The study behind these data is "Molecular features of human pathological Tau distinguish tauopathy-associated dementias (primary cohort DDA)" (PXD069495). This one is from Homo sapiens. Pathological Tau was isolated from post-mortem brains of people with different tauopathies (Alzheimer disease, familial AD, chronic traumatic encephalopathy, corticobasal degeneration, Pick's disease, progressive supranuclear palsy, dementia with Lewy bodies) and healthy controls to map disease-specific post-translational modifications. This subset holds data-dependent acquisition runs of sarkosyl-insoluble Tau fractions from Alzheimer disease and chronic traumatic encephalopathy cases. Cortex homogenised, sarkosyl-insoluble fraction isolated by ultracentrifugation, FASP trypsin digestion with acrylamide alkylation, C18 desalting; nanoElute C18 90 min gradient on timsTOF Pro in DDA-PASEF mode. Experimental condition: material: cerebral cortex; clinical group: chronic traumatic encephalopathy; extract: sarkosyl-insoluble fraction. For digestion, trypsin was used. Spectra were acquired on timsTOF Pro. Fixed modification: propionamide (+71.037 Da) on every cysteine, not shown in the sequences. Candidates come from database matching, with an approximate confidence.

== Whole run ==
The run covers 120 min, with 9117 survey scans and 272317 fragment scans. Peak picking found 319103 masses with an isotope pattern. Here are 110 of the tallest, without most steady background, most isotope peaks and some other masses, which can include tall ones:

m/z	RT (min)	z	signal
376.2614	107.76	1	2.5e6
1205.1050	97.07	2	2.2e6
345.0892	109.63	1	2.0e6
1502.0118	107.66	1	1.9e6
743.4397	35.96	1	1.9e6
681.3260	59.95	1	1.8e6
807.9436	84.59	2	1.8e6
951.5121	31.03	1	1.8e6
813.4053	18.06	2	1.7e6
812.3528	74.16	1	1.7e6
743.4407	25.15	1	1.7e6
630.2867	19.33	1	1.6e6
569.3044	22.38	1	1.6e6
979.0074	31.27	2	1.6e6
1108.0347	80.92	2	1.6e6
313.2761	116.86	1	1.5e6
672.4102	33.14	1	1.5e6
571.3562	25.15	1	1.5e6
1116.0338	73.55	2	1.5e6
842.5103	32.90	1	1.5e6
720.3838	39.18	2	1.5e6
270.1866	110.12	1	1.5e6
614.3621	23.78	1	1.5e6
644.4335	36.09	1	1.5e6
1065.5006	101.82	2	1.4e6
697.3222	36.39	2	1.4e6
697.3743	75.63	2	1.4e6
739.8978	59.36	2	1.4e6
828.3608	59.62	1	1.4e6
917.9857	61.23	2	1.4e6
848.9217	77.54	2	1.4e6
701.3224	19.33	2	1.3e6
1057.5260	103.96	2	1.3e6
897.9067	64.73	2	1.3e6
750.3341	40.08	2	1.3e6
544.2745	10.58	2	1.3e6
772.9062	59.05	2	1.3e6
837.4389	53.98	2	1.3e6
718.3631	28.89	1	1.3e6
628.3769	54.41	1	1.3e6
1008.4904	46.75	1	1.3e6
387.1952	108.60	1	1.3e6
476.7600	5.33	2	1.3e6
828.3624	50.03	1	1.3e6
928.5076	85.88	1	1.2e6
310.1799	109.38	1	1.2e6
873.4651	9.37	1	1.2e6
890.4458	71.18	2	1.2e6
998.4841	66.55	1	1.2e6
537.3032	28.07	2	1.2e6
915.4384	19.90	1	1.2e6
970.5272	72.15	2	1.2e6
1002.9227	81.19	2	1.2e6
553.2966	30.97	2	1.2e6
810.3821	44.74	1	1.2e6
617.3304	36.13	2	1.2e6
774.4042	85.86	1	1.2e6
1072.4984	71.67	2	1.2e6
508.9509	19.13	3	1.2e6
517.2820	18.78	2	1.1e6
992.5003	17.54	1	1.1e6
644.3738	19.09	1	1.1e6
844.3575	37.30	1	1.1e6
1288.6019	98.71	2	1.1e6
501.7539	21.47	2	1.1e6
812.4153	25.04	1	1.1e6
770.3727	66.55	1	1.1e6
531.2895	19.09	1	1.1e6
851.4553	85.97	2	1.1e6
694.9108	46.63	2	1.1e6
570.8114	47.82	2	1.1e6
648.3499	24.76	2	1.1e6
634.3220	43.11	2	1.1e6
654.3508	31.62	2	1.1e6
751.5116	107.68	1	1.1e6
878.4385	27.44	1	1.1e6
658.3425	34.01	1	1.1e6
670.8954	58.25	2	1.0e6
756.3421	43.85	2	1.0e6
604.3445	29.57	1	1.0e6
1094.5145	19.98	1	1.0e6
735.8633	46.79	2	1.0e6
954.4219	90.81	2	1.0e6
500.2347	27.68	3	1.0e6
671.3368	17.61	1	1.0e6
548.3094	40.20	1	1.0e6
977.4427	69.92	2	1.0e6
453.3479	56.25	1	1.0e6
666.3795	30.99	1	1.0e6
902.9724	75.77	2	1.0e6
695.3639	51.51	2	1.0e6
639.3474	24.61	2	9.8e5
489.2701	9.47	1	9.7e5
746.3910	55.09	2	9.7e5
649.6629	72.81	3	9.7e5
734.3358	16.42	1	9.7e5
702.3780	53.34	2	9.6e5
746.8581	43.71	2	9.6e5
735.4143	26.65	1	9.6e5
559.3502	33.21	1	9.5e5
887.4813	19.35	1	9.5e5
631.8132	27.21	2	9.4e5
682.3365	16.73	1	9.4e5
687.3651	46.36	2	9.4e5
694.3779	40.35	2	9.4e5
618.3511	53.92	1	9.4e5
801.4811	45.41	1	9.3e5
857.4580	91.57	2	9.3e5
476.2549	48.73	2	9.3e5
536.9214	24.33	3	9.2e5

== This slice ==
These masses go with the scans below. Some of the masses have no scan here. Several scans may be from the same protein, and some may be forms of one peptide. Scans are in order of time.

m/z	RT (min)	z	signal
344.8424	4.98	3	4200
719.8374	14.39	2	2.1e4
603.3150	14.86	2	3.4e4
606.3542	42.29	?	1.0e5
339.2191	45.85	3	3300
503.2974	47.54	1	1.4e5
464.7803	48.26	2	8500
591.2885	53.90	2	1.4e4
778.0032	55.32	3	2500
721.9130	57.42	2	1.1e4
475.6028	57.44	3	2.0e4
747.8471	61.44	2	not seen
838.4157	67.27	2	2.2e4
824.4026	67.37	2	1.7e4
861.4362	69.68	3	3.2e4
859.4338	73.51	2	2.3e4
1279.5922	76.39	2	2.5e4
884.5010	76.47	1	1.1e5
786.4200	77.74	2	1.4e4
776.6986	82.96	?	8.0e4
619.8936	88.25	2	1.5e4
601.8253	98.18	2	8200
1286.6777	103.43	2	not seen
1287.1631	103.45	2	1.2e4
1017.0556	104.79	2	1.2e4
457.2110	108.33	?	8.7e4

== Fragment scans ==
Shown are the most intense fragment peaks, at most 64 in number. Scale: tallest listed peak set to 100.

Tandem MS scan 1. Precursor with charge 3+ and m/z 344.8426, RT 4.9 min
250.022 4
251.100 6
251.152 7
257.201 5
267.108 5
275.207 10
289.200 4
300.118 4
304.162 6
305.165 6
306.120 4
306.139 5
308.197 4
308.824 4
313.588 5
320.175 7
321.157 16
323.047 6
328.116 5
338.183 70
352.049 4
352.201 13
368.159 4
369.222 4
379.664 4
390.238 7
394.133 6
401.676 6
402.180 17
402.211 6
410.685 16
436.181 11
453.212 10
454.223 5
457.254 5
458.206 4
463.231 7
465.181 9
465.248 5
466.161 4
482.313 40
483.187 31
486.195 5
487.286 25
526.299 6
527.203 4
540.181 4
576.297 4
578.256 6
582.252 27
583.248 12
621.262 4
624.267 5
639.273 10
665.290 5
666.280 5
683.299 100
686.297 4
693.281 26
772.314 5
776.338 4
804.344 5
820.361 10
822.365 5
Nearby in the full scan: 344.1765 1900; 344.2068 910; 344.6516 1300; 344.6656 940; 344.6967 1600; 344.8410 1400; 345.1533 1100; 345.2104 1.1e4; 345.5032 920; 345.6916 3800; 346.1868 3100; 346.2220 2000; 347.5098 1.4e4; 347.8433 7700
Ranking: {"VIHTEDYR": "99%"}
From: Tyrosine-protein phosphatase non-receptor type 5 (PTPN5, P54829)
Peak assignments: 338.183 = y2, 453.212 = y3, 582.252 = y4, 683.299 = y5, 820.361 = y6, 410.685 = y6^2, 320.175 = y2-H2O, 321.157 = y2-NH3, 436.181 = y3-NH3, 665.290 = y5-H2O, 666.280 = y5-NH3, 401.676 = y6-H2O^2, 251.152 = int. IH, 352.201 = int. IHT, 368.159 = int. HTE, 483.187 = int. HTED

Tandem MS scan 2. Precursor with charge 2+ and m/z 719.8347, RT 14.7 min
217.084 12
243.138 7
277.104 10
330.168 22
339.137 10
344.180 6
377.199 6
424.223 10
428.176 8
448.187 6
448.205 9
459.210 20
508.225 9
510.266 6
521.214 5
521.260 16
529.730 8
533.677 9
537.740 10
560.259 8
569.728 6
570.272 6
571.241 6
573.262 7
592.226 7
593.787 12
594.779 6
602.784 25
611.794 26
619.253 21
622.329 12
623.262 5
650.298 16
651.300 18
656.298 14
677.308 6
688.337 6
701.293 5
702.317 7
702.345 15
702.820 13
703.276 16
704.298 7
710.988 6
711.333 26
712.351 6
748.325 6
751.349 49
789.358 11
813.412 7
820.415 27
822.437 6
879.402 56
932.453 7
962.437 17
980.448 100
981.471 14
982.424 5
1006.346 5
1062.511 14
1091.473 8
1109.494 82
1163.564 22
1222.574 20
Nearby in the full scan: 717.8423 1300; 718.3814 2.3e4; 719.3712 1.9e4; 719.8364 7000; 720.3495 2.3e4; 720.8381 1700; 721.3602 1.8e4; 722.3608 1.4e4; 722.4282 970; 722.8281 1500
Ranking: {"SEIETQTEGSTEK": "99%"}
From: Optineurin (OPTN, Q96CV9)
Peak assignments: 377.199 = y3, 521.260 = y5, 650.298 = y6, 751.349 = y7, 879.402 = y8, 980.448 = y9, 1109.494 = y10, 1222.574 = y11, 611.794 = y11^2, 217.084 = b2, 330.168 = b3, 459.210 = b4, 560.259 = b5, 789.358 = b7, 962.437 = y9-H2O, 1091.473 = y10-H2O, 602.784 = y11-H2O^2, 344.180 = int. IET

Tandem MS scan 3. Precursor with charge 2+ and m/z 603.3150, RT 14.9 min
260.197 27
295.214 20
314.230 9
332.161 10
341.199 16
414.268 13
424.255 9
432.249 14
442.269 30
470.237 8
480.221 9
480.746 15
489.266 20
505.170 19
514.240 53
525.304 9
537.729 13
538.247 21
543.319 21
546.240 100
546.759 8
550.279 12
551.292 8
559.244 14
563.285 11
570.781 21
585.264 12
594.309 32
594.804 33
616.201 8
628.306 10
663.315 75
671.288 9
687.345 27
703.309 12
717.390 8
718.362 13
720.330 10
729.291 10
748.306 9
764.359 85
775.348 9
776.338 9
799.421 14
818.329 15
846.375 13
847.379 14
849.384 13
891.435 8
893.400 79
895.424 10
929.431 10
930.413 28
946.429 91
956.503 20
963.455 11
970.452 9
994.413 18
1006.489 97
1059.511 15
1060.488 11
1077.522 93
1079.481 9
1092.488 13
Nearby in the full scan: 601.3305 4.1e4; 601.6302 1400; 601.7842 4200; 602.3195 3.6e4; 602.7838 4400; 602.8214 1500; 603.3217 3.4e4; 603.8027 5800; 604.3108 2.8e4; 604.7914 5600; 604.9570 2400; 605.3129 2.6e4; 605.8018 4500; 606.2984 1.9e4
Ranking: {"KALETCGGDLK": "99%"}
From: Elongation factor Ts, mitochondrial (TSFM, P43897)
Peak assignments: 260.197 = y2, 432.249 = y4, 489.266 = y5, 663.315 = y6, 332.161 = y6^2, 764.359 = y7, 893.400 = y8, 1006.489 = y9, 1077.522 = y10, 442.269 = b4, 543.319 = b5, 946.429 = b9, 1059.511 = b10, 1060.488 = y10-NH3, 295.214 = b3-H2O, 424.255 = b4-H2O, 525.304 = b5-H2O, 594.309 = prec-H2O^2, 594.804 = prec-NH3^2

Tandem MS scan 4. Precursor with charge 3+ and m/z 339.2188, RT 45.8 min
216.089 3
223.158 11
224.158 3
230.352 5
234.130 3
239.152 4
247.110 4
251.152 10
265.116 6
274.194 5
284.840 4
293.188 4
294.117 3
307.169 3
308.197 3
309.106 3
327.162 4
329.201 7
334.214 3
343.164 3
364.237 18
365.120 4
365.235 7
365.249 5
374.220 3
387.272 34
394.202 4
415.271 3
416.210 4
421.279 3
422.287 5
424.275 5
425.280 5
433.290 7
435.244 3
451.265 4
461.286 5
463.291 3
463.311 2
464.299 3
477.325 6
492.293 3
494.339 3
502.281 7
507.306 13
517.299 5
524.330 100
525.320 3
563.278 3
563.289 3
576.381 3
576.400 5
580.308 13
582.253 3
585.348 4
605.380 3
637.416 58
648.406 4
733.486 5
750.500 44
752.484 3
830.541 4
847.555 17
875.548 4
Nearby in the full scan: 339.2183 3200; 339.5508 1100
Ranking: {"APPLLHLVR": "99%"}
From: Tyrosine-protein phosphatase non-receptor type 5 (PTPN5, P54829)
Peak assignments: 387.272 = y3, 524.330 = y4, 637.416 = y5, 750.500 = y6, 847.555 = y7, 424.275 = y7^2, 507.306 = y4-NH3, 223.158 = int. LH-CO, 251.152 = int. LH, 308.197 = int. PPL, 364.237 = int. LLH, 421.279 = int. PPLL, 461.286 = int. PLLH

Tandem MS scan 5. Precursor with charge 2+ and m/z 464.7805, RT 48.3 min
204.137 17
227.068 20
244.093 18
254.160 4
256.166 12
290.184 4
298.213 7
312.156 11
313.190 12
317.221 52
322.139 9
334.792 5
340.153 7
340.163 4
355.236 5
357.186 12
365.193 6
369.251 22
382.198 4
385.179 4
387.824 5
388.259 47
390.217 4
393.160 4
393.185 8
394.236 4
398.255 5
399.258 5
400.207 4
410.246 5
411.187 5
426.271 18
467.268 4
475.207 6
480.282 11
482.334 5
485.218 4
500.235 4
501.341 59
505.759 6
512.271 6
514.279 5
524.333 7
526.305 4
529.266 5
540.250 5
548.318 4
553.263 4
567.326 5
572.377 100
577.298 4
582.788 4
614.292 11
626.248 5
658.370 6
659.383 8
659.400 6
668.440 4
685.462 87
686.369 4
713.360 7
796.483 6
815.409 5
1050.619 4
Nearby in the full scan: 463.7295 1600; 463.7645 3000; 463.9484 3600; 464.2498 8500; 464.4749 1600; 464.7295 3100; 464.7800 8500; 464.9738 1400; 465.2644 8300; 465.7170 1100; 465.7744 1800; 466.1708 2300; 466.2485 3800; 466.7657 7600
Ranking: {"DQLALAIGK": "95%"}
From: Elongation factor Ts, mitochondrial (TSFM, P43897)
Peak assignments: 204.137 = y2, 317.221 = y3, 388.259 = y4, 501.341 = y5, 572.377 = y6, 685.462 = y7, 244.093 = b2, 668.440 = y7-NH3, 227.068 = b2-NH3, 340.153 = b3-NH3, 411.187 = b4-NH3, 256.166 = int. ALA, 298.213 = int. LAL, 313.190 = int. QLA, 355.236 = int. LAIG, 369.251 = int. LALA, 426.271 = int. QLAL

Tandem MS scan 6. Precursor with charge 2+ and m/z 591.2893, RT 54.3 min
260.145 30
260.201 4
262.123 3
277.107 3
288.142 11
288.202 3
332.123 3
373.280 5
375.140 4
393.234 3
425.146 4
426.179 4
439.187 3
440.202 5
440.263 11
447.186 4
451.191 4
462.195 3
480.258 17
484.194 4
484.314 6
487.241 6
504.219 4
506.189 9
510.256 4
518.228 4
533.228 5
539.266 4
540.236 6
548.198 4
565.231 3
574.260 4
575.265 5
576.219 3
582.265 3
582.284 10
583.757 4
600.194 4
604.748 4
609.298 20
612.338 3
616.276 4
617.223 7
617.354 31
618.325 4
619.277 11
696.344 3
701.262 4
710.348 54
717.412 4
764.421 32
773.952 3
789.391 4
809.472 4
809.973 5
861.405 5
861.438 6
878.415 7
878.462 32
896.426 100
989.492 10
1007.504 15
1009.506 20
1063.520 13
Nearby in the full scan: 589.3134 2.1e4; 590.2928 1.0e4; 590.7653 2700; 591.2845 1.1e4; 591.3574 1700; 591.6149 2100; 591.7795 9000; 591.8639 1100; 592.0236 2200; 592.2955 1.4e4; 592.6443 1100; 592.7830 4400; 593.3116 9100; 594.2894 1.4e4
Ranking: {"SSENFDELLK": "99%"}
From: Cellular retinoic acid-binding protein 1 (CRABP1, P29762)
Peak assignments: 260.201 = y2, 373.280 = y3, 617.354 = y5, 764.421 = y6, 878.462 = y7, 1007.504 = y8, 565.231 = b5, 484.314 = y4-H2O, 861.438 = y7-NH3, 989.492 = y8-H2O, 539.266 = y9-NH3^2, 548.198 = b5-NH3, 582.284 = prec-H2O^2, 506.189 = int. ENFD

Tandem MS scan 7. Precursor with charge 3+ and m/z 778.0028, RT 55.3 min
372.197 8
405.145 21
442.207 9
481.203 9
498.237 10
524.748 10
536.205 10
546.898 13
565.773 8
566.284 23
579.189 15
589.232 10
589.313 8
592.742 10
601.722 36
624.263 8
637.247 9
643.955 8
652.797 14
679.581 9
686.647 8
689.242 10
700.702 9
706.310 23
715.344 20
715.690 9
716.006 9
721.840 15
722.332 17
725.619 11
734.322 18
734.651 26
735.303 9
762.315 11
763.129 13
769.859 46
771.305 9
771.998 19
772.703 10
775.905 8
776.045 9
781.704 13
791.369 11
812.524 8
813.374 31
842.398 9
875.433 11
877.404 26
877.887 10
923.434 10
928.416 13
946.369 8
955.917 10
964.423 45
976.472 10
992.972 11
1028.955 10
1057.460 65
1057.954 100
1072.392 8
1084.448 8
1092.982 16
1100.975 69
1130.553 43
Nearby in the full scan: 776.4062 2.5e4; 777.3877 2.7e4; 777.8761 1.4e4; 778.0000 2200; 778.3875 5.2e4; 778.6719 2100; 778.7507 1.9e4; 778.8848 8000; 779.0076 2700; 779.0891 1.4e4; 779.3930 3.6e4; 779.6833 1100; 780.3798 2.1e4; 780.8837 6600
Ranking: {"MSGECQSPHCPGTSAEFFFK": "99%"}
From: E3 ubiquitin-protein ligase parkin (PRKN, O60260)
Peak assignments: 875.433 = y7, 976.472 = y8, 1130.553 = y10, 565.773 = y10^2, 652.797 = y11^2, 769.859 = y13^2, 813.374 = y14^2, 877.404 = y15^2, 964.423 = y16^2, 1028.955 = y17^2, 1057.460 = y18^2, 1100.975 = y19^2, 734.322 = y19^3, 405.145 = b4, 579.189 = b5, 601.722 = b10^2, 946.369 = b17^2, 955.917 = y16-NH3^2, 689.242 = b6-H2O, 1084.448 = b19-H2O^2, 771.998 = prec-H2O^3, 734.651 = y19^3 M+1, 1057.954 = y18^2 M+1

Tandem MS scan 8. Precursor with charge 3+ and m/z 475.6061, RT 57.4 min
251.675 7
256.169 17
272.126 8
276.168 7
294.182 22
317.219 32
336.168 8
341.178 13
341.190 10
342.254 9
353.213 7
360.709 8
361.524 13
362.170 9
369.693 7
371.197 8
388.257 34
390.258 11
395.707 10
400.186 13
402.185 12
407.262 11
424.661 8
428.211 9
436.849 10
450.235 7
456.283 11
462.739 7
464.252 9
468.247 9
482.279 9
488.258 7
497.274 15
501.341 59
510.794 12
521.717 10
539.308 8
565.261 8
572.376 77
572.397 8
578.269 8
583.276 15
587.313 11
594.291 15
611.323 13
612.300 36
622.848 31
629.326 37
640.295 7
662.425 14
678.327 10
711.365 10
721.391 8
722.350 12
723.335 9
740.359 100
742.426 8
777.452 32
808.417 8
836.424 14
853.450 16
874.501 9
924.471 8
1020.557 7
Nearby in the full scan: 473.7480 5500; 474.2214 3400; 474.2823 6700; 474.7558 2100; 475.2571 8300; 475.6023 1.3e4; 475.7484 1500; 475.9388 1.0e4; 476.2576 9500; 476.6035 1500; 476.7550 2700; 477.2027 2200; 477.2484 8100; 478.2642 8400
Relative to scan 5, the neutral mass is about 496.25 Da heavier. Shared peaks include that scan's y3, y4, y5 and y6. Moved by the same mass: scan 5's b2 to 740.359 (b7 here).
Ranking: {"[Glu->pyro-Glu]-EGSLKDQLALAIGK": "65%"}
From: Elongation factor Ts, mitochondrial (TSFM, P43897), if the peptide is right
Peak assignments: 317.219 = y3, 388.257 = y4, 501.341 = y5, 572.376 = y6, 407.262 = y8^2, 497.274 = b5, 612.300 = b6, 740.359 = b7, 853.450 = b8, 924.471 = b9, 462.739 = b9^2, 594.291 = b6-H2O, 722.350 = b7-H2O, 723.335 = b7-NH3, 362.170 = b7-NH3^2, 836.424 = b8-NH3

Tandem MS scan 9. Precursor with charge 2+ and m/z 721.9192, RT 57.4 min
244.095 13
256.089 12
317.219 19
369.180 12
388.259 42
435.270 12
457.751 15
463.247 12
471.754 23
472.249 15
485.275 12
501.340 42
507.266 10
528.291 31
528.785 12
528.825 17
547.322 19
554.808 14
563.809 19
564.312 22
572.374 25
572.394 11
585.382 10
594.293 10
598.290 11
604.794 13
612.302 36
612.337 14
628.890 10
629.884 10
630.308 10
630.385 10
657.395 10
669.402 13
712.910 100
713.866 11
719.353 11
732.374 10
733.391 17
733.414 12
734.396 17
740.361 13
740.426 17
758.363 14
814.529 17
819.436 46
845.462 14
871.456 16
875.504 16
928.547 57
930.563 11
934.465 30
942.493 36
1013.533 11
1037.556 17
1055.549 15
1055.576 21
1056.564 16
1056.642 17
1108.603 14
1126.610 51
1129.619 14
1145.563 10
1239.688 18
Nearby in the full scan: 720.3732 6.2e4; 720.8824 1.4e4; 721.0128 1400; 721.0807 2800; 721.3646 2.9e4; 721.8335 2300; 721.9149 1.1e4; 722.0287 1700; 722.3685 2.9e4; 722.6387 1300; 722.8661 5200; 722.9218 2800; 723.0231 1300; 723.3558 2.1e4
Compared with scan 5, this peptide measures about 514.28 Da heavier. Shared peaks include that scan's y3, y4, y5 and y6. Shifted by that mass: scan 5's b2 to 758.363 (b7 here).
Ranking: {"EGSLKDQLALAIGK": "99%"}
From: Elongation factor Ts, mitochondrial (TSFM, P43897)
Peak assignments: 317.219 = y3, 388.259 = y4, 501.340 = y5, 572.374 = y6, 928.547 = y9, 1056.642 = y10, 528.825 = y10^2, 628.890 = y12^2, 657.395 = y13^2, 630.308 = b6, 758.363 = b7, 871.456 = b8, 942.493 = b9, 471.754 = b9^2, 1055.576 = b10, 528.291 = b10^2, 1126.610 = b11, 563.809 = b11^2, 1239.688 = b12, 256.089 = b3-H2O, 369.180 = b4-H2O, 612.302 = b6-H2O, 740.361 = b7-H2O, 1037.556 = b10-H2O, 1108.603 = b11-H2O, 554.808 = b11-H2O^2, 712.910 = prec-H2O^2, 244.095 = int. DQ, 485.275 = int. LKDQ, 564.312 = b11^2 M+1

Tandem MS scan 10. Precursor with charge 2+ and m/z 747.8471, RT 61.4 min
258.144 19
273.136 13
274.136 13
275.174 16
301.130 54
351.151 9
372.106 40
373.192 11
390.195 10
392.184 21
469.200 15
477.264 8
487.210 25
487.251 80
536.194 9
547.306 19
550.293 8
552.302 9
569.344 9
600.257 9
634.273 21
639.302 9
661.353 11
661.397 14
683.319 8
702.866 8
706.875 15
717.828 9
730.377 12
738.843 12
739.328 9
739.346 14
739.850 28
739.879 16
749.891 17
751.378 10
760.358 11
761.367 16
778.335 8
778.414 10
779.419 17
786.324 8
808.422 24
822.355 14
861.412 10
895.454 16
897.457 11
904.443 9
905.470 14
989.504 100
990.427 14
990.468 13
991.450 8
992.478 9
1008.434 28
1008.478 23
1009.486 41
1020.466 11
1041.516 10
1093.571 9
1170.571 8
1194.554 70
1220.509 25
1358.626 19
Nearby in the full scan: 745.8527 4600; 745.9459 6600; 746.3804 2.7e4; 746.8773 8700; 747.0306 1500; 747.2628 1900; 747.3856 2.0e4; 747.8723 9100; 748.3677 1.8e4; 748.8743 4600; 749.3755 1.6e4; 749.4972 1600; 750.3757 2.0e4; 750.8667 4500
Ranking: {"HYWFTSWPDQK": "99%"}
From: Tyrosine-protein phosphatase non-receptor type 5 (PTPN5, P54829)
Peak assignments: 275.174 = y2, 390.195 = y3, 487.251 = y4, 760.358 = y6, 861.412 = y7, 1008.478 = y8, 1194.554 = y9, 301.130 = b2, 487.210 = b3, 634.273 = b4, 822.355 = b6, 1008.434 = b7, 1220.509 = b9, 258.144 = y2-NH3, 990.468 = y8-H2O, 991.450 = y8-NH3, 469.200 = b3-H2O, 990.427 = b7-H2O, 273.136 = a2, 738.843 = prec-H2O^2, 739.328 = prec-NH3^2, 739.346 = prec-H2O^2 M+1

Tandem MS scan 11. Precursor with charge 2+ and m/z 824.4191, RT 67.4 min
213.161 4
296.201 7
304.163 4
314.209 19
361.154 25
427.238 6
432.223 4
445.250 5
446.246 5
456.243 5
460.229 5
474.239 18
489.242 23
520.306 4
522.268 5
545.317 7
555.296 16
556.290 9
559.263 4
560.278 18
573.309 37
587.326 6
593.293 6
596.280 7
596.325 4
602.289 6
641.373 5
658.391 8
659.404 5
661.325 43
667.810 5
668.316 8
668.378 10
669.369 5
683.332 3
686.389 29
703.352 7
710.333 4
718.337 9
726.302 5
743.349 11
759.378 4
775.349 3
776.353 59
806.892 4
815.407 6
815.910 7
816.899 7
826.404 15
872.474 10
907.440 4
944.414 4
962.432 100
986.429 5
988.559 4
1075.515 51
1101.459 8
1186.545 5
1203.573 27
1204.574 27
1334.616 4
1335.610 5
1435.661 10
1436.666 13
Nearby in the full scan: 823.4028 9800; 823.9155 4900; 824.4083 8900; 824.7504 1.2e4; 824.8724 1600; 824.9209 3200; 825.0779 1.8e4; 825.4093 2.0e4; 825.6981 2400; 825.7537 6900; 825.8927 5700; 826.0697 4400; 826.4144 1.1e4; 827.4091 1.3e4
Ranking: {"LVTMQIWDTAGQER": "99%"}
From: Ras-related protein Rab-7a (RAB7A, P51149)
Peak assignments: 304.163 = y2, 432.223 = y3, 489.242 = y4, 560.278 = y5, 661.325 = y6, 776.353 = y7, 962.432 = y8, 1075.515 = y9, 1203.573 = y10, 602.289 = y10^2, 1334.616 = y11, 667.810 = y11^2, 1435.661 = y12, 718.337 = y12^2, 213.161 = b2, 314.209 = b3, 445.250 = b4, 573.309 = b5, 686.389 = b6, 872.474 = b7, 944.414 = y8-H2O, 1186.545 = y10-NH3, 593.293 = y10-H2O^2, 296.201 = b3-H2O, 427.238 = b4-H2O, 555.296 = b5-H2O, 668.378 = b6-H2O, 669.369 = b6-NH3, 658.391 = a6, 815.407 = prec-H2O^2, 361.154 = int. TMQ, 474.239 = int. TMQI, 668.316 = y11^2 M+1, 815.910 = prec-H2O^2 M+1, 1204.574 = y10 M+1, 1335.610 = y11 M+1, 1436.666 = y12 M+1

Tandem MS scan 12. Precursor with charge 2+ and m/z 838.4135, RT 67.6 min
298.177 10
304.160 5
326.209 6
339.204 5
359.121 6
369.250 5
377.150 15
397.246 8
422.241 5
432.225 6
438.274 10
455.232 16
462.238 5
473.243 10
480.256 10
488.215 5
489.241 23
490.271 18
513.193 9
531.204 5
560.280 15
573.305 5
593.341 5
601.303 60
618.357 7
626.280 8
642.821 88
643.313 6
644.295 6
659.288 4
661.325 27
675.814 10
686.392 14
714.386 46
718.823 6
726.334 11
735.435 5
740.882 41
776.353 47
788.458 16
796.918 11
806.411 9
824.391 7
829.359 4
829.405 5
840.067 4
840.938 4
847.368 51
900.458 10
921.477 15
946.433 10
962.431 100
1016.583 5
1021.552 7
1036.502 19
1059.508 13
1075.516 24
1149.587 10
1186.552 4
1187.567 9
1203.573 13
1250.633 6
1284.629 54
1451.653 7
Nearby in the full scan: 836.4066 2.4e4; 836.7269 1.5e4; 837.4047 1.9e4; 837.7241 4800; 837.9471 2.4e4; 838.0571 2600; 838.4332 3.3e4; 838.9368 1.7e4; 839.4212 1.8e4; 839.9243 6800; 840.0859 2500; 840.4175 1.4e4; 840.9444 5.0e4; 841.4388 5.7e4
Relative to scan 11, the neutral mass is about 27.99 Da heavier. The peaks in common include scan 11's y3, y4, y5, y6, y7, y8, y9 and y10. Shifted by that mass: scan 11's b4 to 473.243, b5 to 601.303, b6 to 714.386, b7 to 900.458.
Ranking: {"[Formyl]-LVTMQIWDTAGQER": "80%"}
From: Ras-related protein Rab-7a (RAB7A, P51149), if the peptide is right
Peak assignments: 304.160 = y2, 432.225 = y3, 489.241 = y4, 560.280 = y5, 661.325 = y6, 776.353 = y7, 962.431 = y8, 1075.516 = y9, 1203.573 = y10, 473.243 = b4, 601.303 = b5, 714.386 = b6, 900.458 = b7, 1187.567 = b10, 643.313 = y6-H2O, 644.295 = y6-NH3, 1186.552 = y10-NH3, 455.232 = b4-H2O, 573.305 = a5, 686.392 = a6, 829.405 = prec-H2O^2

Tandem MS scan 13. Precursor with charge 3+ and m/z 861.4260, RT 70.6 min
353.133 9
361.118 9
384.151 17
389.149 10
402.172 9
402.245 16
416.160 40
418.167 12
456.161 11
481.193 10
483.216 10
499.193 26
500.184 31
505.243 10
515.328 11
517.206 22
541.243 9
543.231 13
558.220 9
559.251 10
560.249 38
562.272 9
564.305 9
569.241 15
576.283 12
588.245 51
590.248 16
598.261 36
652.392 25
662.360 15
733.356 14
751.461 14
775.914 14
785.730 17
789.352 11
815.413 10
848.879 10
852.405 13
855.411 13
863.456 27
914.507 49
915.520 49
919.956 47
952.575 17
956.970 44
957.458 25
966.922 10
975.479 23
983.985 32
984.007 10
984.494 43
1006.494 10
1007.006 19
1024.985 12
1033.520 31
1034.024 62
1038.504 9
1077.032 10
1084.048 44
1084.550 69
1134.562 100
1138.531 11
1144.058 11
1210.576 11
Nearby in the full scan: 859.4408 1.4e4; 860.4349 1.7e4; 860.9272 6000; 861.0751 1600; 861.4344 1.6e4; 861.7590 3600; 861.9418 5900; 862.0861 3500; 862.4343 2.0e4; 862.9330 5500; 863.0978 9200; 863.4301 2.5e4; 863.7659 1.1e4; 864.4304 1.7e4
Ranking: {"NDWTVQNCDLDQQSIVHIVQR": "90%"}
From: E3 ubiquitin-protein ligase parkin (PRKN, O60260)
Peak assignments: 402.245 = y3, 515.328 = y4, 652.392 = y5, 751.461 = y6, 775.914 = y13^2, 919.956 = y15^2, 983.985 = y16^2, 1033.520 = y17^2, 1084.048 = y18^2, 416.160 = b3, 517.206 = b4, 975.479 = y16-NH3^2, 499.193 = b4-H2O, 500.184 = b4-NH3, 598.261 = b5-H2O, 855.411 = prec-H2O^3, 984.494 = y16^2 M+1, 1034.024 = y17^2 M+1, 1084.550 = y18^2 M+1

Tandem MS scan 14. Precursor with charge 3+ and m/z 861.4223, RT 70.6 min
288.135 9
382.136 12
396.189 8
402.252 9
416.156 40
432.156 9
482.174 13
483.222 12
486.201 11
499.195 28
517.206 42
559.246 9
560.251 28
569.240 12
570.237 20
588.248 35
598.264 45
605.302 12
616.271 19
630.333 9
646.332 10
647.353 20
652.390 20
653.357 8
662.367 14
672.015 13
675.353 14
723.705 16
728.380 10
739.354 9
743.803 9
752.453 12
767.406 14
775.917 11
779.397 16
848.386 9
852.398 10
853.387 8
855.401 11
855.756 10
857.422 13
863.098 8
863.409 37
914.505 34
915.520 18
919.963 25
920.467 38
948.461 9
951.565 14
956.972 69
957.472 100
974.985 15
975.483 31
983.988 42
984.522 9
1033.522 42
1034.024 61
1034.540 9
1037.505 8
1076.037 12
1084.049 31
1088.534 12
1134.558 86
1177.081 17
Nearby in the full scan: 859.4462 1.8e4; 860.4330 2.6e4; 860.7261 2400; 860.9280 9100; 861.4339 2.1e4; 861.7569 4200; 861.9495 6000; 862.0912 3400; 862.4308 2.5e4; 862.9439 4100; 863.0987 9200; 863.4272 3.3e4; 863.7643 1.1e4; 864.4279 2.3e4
The same precursor as scan 13 and at about the same time. Recurring here: scan 13's b4, y3, y5, y13^2, y15^2, y16^2, y17^2 and y18^2.
Ranking: {"NDWTVQNCDLDQQSIVHIVQR": "90%"}
From: E3 ubiquitin-protein ligase parkin (PRKN, O60260)
Peak assignments: 402.252 = y3, 652.390 = y5, 951.565 = y8, 775.917 = y13^2, 919.963 = y15^2, 983.988 = y16^2, 1033.522 = y17^2, 1084.049 = y18^2, 1177.081 = y19^2, 416.156 = b3, 517.206 = b4, 616.271 = b5, 653.357 = y11-NH3^2, 767.406 = y13-NH3^2, 974.985 = y16-H2O^2, 975.483 = y16-NH3^2, 499.195 = b4-H2O, 598.264 = b5-H2O, 855.401 = prec-H2O^3, 920.467 = y15^2 M+1, 1034.024 = y17^2 M+1

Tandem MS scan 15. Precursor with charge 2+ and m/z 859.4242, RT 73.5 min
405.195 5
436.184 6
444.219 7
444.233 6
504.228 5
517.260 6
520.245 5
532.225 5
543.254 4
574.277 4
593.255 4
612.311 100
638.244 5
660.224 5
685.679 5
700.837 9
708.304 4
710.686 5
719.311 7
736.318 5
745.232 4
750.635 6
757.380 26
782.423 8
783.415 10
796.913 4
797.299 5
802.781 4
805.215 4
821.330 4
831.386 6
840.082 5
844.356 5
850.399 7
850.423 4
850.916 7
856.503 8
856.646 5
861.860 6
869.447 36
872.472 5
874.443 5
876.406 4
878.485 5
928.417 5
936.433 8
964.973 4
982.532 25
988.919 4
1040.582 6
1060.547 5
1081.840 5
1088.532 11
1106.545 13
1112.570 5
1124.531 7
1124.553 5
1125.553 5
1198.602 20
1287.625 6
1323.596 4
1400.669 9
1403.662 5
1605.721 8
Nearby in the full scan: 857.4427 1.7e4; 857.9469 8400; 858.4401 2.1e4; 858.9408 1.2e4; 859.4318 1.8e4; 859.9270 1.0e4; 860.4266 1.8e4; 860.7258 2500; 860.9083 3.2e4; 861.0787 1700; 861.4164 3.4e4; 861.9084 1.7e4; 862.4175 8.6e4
Ranking: {"GFLN[Deamidated]SSELSGLPAGPDR": "95%"}
From: Elongation factor Ts, mitochondrial (TSFM, P43897)
Peak assignments: 444.219 = y4, 612.311 = y6, 782.423 = y8, 869.447 = y9, 982.532 = y10, 1198.602 = y12, 1400.669 = y14, 700.837 = y14^2, 757.380 = y15^2, 520.245 = b5, 736.318 = b7, 936.433 = b9, 1106.545 = b11, 831.386 = b8-H2O, 1088.532 = b11-H2O, 850.423 = prec-H2O^2, 850.916 = prec-NH3^2

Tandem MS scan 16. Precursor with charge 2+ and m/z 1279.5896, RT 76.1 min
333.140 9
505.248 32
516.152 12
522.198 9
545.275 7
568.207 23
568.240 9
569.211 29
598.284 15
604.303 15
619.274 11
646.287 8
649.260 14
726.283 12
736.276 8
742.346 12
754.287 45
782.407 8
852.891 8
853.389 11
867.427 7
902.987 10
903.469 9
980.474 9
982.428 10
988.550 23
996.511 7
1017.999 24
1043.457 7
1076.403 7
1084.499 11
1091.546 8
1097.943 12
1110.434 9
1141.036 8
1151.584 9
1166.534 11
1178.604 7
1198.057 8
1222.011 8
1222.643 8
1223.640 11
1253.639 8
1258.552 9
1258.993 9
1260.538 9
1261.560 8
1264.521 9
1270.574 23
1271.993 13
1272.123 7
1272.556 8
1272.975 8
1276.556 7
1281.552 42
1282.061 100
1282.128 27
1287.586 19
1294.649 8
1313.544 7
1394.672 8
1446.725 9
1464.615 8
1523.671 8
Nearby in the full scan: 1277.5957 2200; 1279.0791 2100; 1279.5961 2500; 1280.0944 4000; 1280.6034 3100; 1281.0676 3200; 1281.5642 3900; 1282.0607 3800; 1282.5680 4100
Ranking: {"CTEYWPEEQVAYDGVEITVQK": "90%"}
From: Tyrosine-protein phosphatase non-receptor type 5 (PTPN5, P54829)
Peak assignments: 988.550 = y9, 1151.584 = y10, 1222.643 = y11, 568.207 = b4, 754.287 = b5, 736.276 = b5-H2O, 1270.574 = prec-H2O^2, 1223.640 = y11 M+1

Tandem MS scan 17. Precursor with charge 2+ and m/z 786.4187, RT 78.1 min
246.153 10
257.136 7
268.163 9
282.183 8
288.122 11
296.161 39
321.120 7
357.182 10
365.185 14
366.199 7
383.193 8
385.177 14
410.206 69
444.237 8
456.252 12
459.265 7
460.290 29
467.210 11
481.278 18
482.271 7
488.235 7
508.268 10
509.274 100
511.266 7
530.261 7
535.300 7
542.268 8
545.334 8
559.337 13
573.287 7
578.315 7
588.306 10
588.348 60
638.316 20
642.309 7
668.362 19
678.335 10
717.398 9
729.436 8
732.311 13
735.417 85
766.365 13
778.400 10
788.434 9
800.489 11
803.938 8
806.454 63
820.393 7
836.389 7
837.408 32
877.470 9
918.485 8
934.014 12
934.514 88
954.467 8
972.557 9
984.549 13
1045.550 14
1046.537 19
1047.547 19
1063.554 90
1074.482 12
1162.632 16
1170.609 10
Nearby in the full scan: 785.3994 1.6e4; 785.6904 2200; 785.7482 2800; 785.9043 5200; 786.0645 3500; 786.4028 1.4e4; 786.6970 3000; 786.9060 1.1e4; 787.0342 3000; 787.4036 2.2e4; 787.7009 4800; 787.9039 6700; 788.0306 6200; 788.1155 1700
Ranking: {"[Glu->pyro-Glu]-EAINVEQAFQTIAR": "75%"}
From: Ras-related protein Rab-7a (RAB7A, P51149), if the peptide is right
Peak assignments: 246.153 = y2, 460.290 = y4, 588.348 = y5, 735.417 = y6, 806.454 = y7, 934.514 = y8, 1063.554 = y9, 1162.632 = y10, 296.161 = b3, 410.206 = b4, 509.274 = b5, 638.316 = b6, 837.408 = b8, 717.398 = y6-H2O, 788.434 = y7-H2O, 1045.550 = y9-H2O, 1046.537 = y9-NH3, 820.393 = b8-NH3, 268.163 = a3, 481.278 = a5, 1047.547 = y9-NH3 M+1

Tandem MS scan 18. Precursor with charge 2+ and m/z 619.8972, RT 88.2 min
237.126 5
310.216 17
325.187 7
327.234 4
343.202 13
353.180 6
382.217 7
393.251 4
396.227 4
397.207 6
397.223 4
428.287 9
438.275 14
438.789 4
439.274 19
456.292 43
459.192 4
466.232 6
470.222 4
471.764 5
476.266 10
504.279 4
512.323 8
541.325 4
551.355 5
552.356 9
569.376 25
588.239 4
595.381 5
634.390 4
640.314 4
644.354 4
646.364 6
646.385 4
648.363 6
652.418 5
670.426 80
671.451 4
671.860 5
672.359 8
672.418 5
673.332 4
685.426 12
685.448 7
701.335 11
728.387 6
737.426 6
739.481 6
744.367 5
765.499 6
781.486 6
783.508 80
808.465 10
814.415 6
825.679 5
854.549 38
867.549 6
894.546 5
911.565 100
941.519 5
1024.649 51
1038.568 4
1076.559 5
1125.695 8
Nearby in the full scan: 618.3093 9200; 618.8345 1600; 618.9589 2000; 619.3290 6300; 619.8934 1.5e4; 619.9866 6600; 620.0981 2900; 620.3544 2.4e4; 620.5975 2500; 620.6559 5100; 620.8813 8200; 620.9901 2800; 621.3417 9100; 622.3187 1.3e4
Ranking: {"LTLGALTLPLAR": "99%"}
From: Extended synaptotagmin-1 (ESYT1, Q9BSJ8)
Peak assignments: 456.292 = y4, 854.549 = y8, 911.565 = y9, 1024.649 = y10, 1125.695 = y11, 569.376 = b6, 670.426 = b7, 783.508 = b8, 439.274 = y4-NH3, 552.356 = y5-NH3, 652.418 = y6-H2O, 894.546 = y9-NH3, 310.216 = b3-H2O, 438.275 = b5-H2O, 551.355 = b6-H2O, 765.499 = b8-H2O

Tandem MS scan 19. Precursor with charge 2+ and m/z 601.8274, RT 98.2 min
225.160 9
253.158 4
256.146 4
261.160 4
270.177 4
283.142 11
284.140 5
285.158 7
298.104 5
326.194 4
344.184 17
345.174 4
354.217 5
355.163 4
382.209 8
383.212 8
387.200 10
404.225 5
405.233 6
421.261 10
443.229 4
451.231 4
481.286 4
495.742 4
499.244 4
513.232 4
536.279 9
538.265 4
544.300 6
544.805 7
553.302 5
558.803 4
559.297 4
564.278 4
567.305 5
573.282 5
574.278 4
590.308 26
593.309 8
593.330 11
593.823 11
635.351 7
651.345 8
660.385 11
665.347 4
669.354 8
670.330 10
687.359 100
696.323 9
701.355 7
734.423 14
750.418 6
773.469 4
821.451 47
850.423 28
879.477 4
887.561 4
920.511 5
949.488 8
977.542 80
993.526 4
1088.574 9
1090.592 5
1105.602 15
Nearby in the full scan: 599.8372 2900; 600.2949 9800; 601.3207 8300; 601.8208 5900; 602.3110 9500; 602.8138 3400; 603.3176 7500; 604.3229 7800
Ranking: {"PQGVSVVDFVR": "99%"}
From: Elongation factor Ts, mitochondrial (TSFM, P43897)
Peak assignments: 421.261 = y3, 536.279 = y4, 635.351 = y5, 734.423 = y6, 821.451 = y7, 920.511 = y8, 977.542 = y9, 1105.602 = y10, 553.302 = y10^2, 283.142 = b3, 382.209 = b4, 404.225 = y3-NH3, 1088.574 = y10-NH3, 544.300 = y10-H2O^2, 451.231 = b5-H2O, 354.217 = a4, 593.309 = prec-NH3^2, 285.158 = int. QGV, 544.805 = y10-H2O^2 M+1

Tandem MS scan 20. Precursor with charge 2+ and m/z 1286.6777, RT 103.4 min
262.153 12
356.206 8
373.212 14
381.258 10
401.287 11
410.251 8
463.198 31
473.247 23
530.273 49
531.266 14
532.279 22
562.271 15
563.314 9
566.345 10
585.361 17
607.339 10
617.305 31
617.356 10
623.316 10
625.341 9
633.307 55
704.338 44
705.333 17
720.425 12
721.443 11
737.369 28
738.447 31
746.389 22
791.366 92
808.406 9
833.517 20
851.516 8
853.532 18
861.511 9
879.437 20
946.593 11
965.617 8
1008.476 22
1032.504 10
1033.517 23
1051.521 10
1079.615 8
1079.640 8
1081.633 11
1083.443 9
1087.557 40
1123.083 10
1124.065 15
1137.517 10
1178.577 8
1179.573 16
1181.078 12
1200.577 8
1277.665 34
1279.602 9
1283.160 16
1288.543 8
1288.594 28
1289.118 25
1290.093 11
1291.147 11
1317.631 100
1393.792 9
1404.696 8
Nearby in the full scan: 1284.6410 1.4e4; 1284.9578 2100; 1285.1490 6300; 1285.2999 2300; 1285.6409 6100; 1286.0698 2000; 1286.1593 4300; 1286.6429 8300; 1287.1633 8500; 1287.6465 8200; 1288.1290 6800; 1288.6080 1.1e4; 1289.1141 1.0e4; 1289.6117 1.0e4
Ranking: {"LLTAPELILDQWFQLSSSGPNSR": "99%"}
From: Extended synaptotagmin-1 (ESYT1, Q9BSJ8)
Peak assignments: 262.153 = y2, 473.247 = y4, 530.273 = y5, 617.305 = y6, 704.338 = y7, 791.366 = y8, 1032.504 = y10, 1179.573 = y11, 1087.557 = y19^2, 1123.083 = y20^2, 738.447 = b7, 851.516 = b8, 1079.640 = b10, 1393.792 = b12, 381.258 = b4-H2O, 607.339 = b6-H2O, 720.425 = b7-H2O, 833.517 = b8-H2O, 946.593 = b9-H2O, 1277.665 = prec-H2O^2

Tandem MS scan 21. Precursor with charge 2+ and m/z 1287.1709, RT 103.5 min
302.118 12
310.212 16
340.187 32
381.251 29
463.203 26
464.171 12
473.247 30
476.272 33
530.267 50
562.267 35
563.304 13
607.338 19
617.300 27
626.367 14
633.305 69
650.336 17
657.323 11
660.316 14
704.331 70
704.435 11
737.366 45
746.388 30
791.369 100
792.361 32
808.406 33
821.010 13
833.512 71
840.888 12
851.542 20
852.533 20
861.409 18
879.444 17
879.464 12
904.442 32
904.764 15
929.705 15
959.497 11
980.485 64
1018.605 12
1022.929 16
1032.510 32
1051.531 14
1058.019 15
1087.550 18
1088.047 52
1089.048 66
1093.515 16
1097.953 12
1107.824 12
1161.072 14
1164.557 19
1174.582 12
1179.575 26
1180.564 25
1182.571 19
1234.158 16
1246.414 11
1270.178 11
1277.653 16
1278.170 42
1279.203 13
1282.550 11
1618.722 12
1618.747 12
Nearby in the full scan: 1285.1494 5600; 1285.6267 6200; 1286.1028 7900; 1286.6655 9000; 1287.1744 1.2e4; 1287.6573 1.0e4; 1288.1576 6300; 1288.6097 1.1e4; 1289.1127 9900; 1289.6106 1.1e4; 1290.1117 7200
Ranking: {"LLTAPELILDQWFQLSSSGPNSR with an M+1 precursor": "50%", "LLTAPELILDQ[Deamidated]WFQLSSSGPNSR": "35%"}
The extra dalton could be deamidation or an isotope peak.
From: Extended synaptotagmin-1 (ESYT1, Q9BSJ8)
Peak assignments for the leading candidate: 473.247 = y4, 530.267 = y5, 617.300 = y6, 704.331 = y7, 791.369 = y8, 904.442 = y9, 1032.510 = y10, 1179.575 = y11, 861.409 = y15^2, 1087.550 = y19^2, 310.212 = b3-H2O, 381.251 = b4-H2O, 607.338 = b6-H2O, 833.512 = b8-H2O, 1277.653 = prec-H2O^2, 1278.170 = prec-NH3^2, 340.187 = int. PEL, 1088.047 = y19^2 M+1

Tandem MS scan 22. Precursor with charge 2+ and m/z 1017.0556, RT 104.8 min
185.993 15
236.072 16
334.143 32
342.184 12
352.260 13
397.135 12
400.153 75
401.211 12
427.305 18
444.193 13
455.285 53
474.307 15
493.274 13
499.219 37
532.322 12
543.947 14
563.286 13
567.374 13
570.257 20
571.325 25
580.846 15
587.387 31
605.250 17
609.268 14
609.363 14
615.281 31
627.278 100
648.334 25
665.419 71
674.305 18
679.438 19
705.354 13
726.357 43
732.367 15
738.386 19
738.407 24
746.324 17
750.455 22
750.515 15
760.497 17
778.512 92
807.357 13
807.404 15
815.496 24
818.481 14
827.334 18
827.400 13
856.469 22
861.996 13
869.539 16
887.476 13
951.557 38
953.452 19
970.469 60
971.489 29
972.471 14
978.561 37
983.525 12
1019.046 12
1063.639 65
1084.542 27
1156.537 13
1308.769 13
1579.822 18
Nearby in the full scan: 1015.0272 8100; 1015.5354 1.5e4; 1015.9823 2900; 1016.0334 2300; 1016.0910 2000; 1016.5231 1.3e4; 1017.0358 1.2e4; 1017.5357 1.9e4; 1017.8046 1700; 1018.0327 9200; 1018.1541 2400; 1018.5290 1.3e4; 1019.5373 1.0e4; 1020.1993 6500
Ranking: {"VILEPLIGDLPFVGAVSM[Oxidation]F": "99%"}
From: Extended synaptotagmin-1 (ESYT1, Q9BSJ8)
Peak assignments: 400.153 = y3, 499.219 = y4, 570.257 = y5, 627.278 = y6, 970.469 = y9, 455.285 = b4, 665.419 = b6, 778.512 = b7, 1063.639 = b10, 563.286 = y6-CH4SO, 609.268 = y6-H2O, 760.497 = b7-H2O, 750.515 = a7, 334.143 = int. VSM[Oxidation], 571.325 = int. PFVGAV, 609.363 = int. PLIGDL

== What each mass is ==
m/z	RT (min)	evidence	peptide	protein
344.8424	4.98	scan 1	VIHTEDYR	PTPN5
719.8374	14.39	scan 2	SEIETQTEGSTEK	OPTN
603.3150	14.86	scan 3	KALETCGGDLK	TSFM
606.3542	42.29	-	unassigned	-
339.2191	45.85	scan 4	APPLLHLVR	PTPN5
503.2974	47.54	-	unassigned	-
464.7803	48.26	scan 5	DQLALAIGK	TSFM
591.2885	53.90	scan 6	SSENFDELLK	CRABP1
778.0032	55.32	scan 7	MSGECQSPHCPGTSAEFFFK	PRKN
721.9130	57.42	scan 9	EGSLKDQLALAIGK	TSFM
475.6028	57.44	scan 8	[Glu->pyro-Glu]-EGSLKDQLALAIGK (uncertain)	TSFM, if the peptide is right
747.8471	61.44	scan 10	HYWFTSWPDQK	PTPN5
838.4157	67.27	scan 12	[Formyl]-LVTMQIWDTAGQER (uncertain)	RAB7A, if the peptide is right
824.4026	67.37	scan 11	LVTMQIWDTAGQER	RAB7A
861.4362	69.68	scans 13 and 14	NDWTVQNCDLDQQSIVHIVQR	PRKN
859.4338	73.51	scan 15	GFLN[Deamidated]SSELSGLPAGPDR	TSFM
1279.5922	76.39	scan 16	CTEYWPEEQVAYDGVEITVQK	PTPN5
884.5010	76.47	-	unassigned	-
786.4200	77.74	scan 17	[Glu->pyro-Glu]-EAINVEQAFQTIAR (uncertain)	RAB7A, if the peptide is right
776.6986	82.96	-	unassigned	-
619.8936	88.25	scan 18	LTLGALTLPLAR	ESYT1
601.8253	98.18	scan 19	PQGVSVVDFVR	TSFM
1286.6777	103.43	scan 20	LLTAPELILDQWFQLSSSGPNSR	ESYT1
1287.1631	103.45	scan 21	LLTAPELILDQWFQLSSSGPNSR with an M+1 precursor (uncertain)	ESYT1
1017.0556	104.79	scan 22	VILEPLIGDLPFVGAVSM[Oxidation]F	ESYT1
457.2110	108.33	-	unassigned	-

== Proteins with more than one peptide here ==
- Scans 1, 4, 10 and 16: 4 peptides of Tyrosine-protein phosphatase non-receptor type 5 (PTPN5, P54829). These scans cover residues 408-436, 453-463 and 468-476 of its 565 residues.
- Scans 3, 5, 9, 15 and 19: 5 peptides of Elongation factor Ts, mitochondrial (TSFM, P43897). These scans cover residues 66-76, 162-192 and 302-312 of its 325 residues. Scan 8 may belong here too.
- Scans 7, 13 and 14: 2 peptides of E3 ubiquitin-protein ligase parkin (PRKN, O60260). These scans cover residues 52-72 and 192-211 of its 465 residues.
- Scans 18, 20, 21 and 22: 3 peptides of Extended synaptotagmin-1 (ESYT1, Q9BSJ8). These scans cover residues 245-263 and 552-586 of its 1104 residues.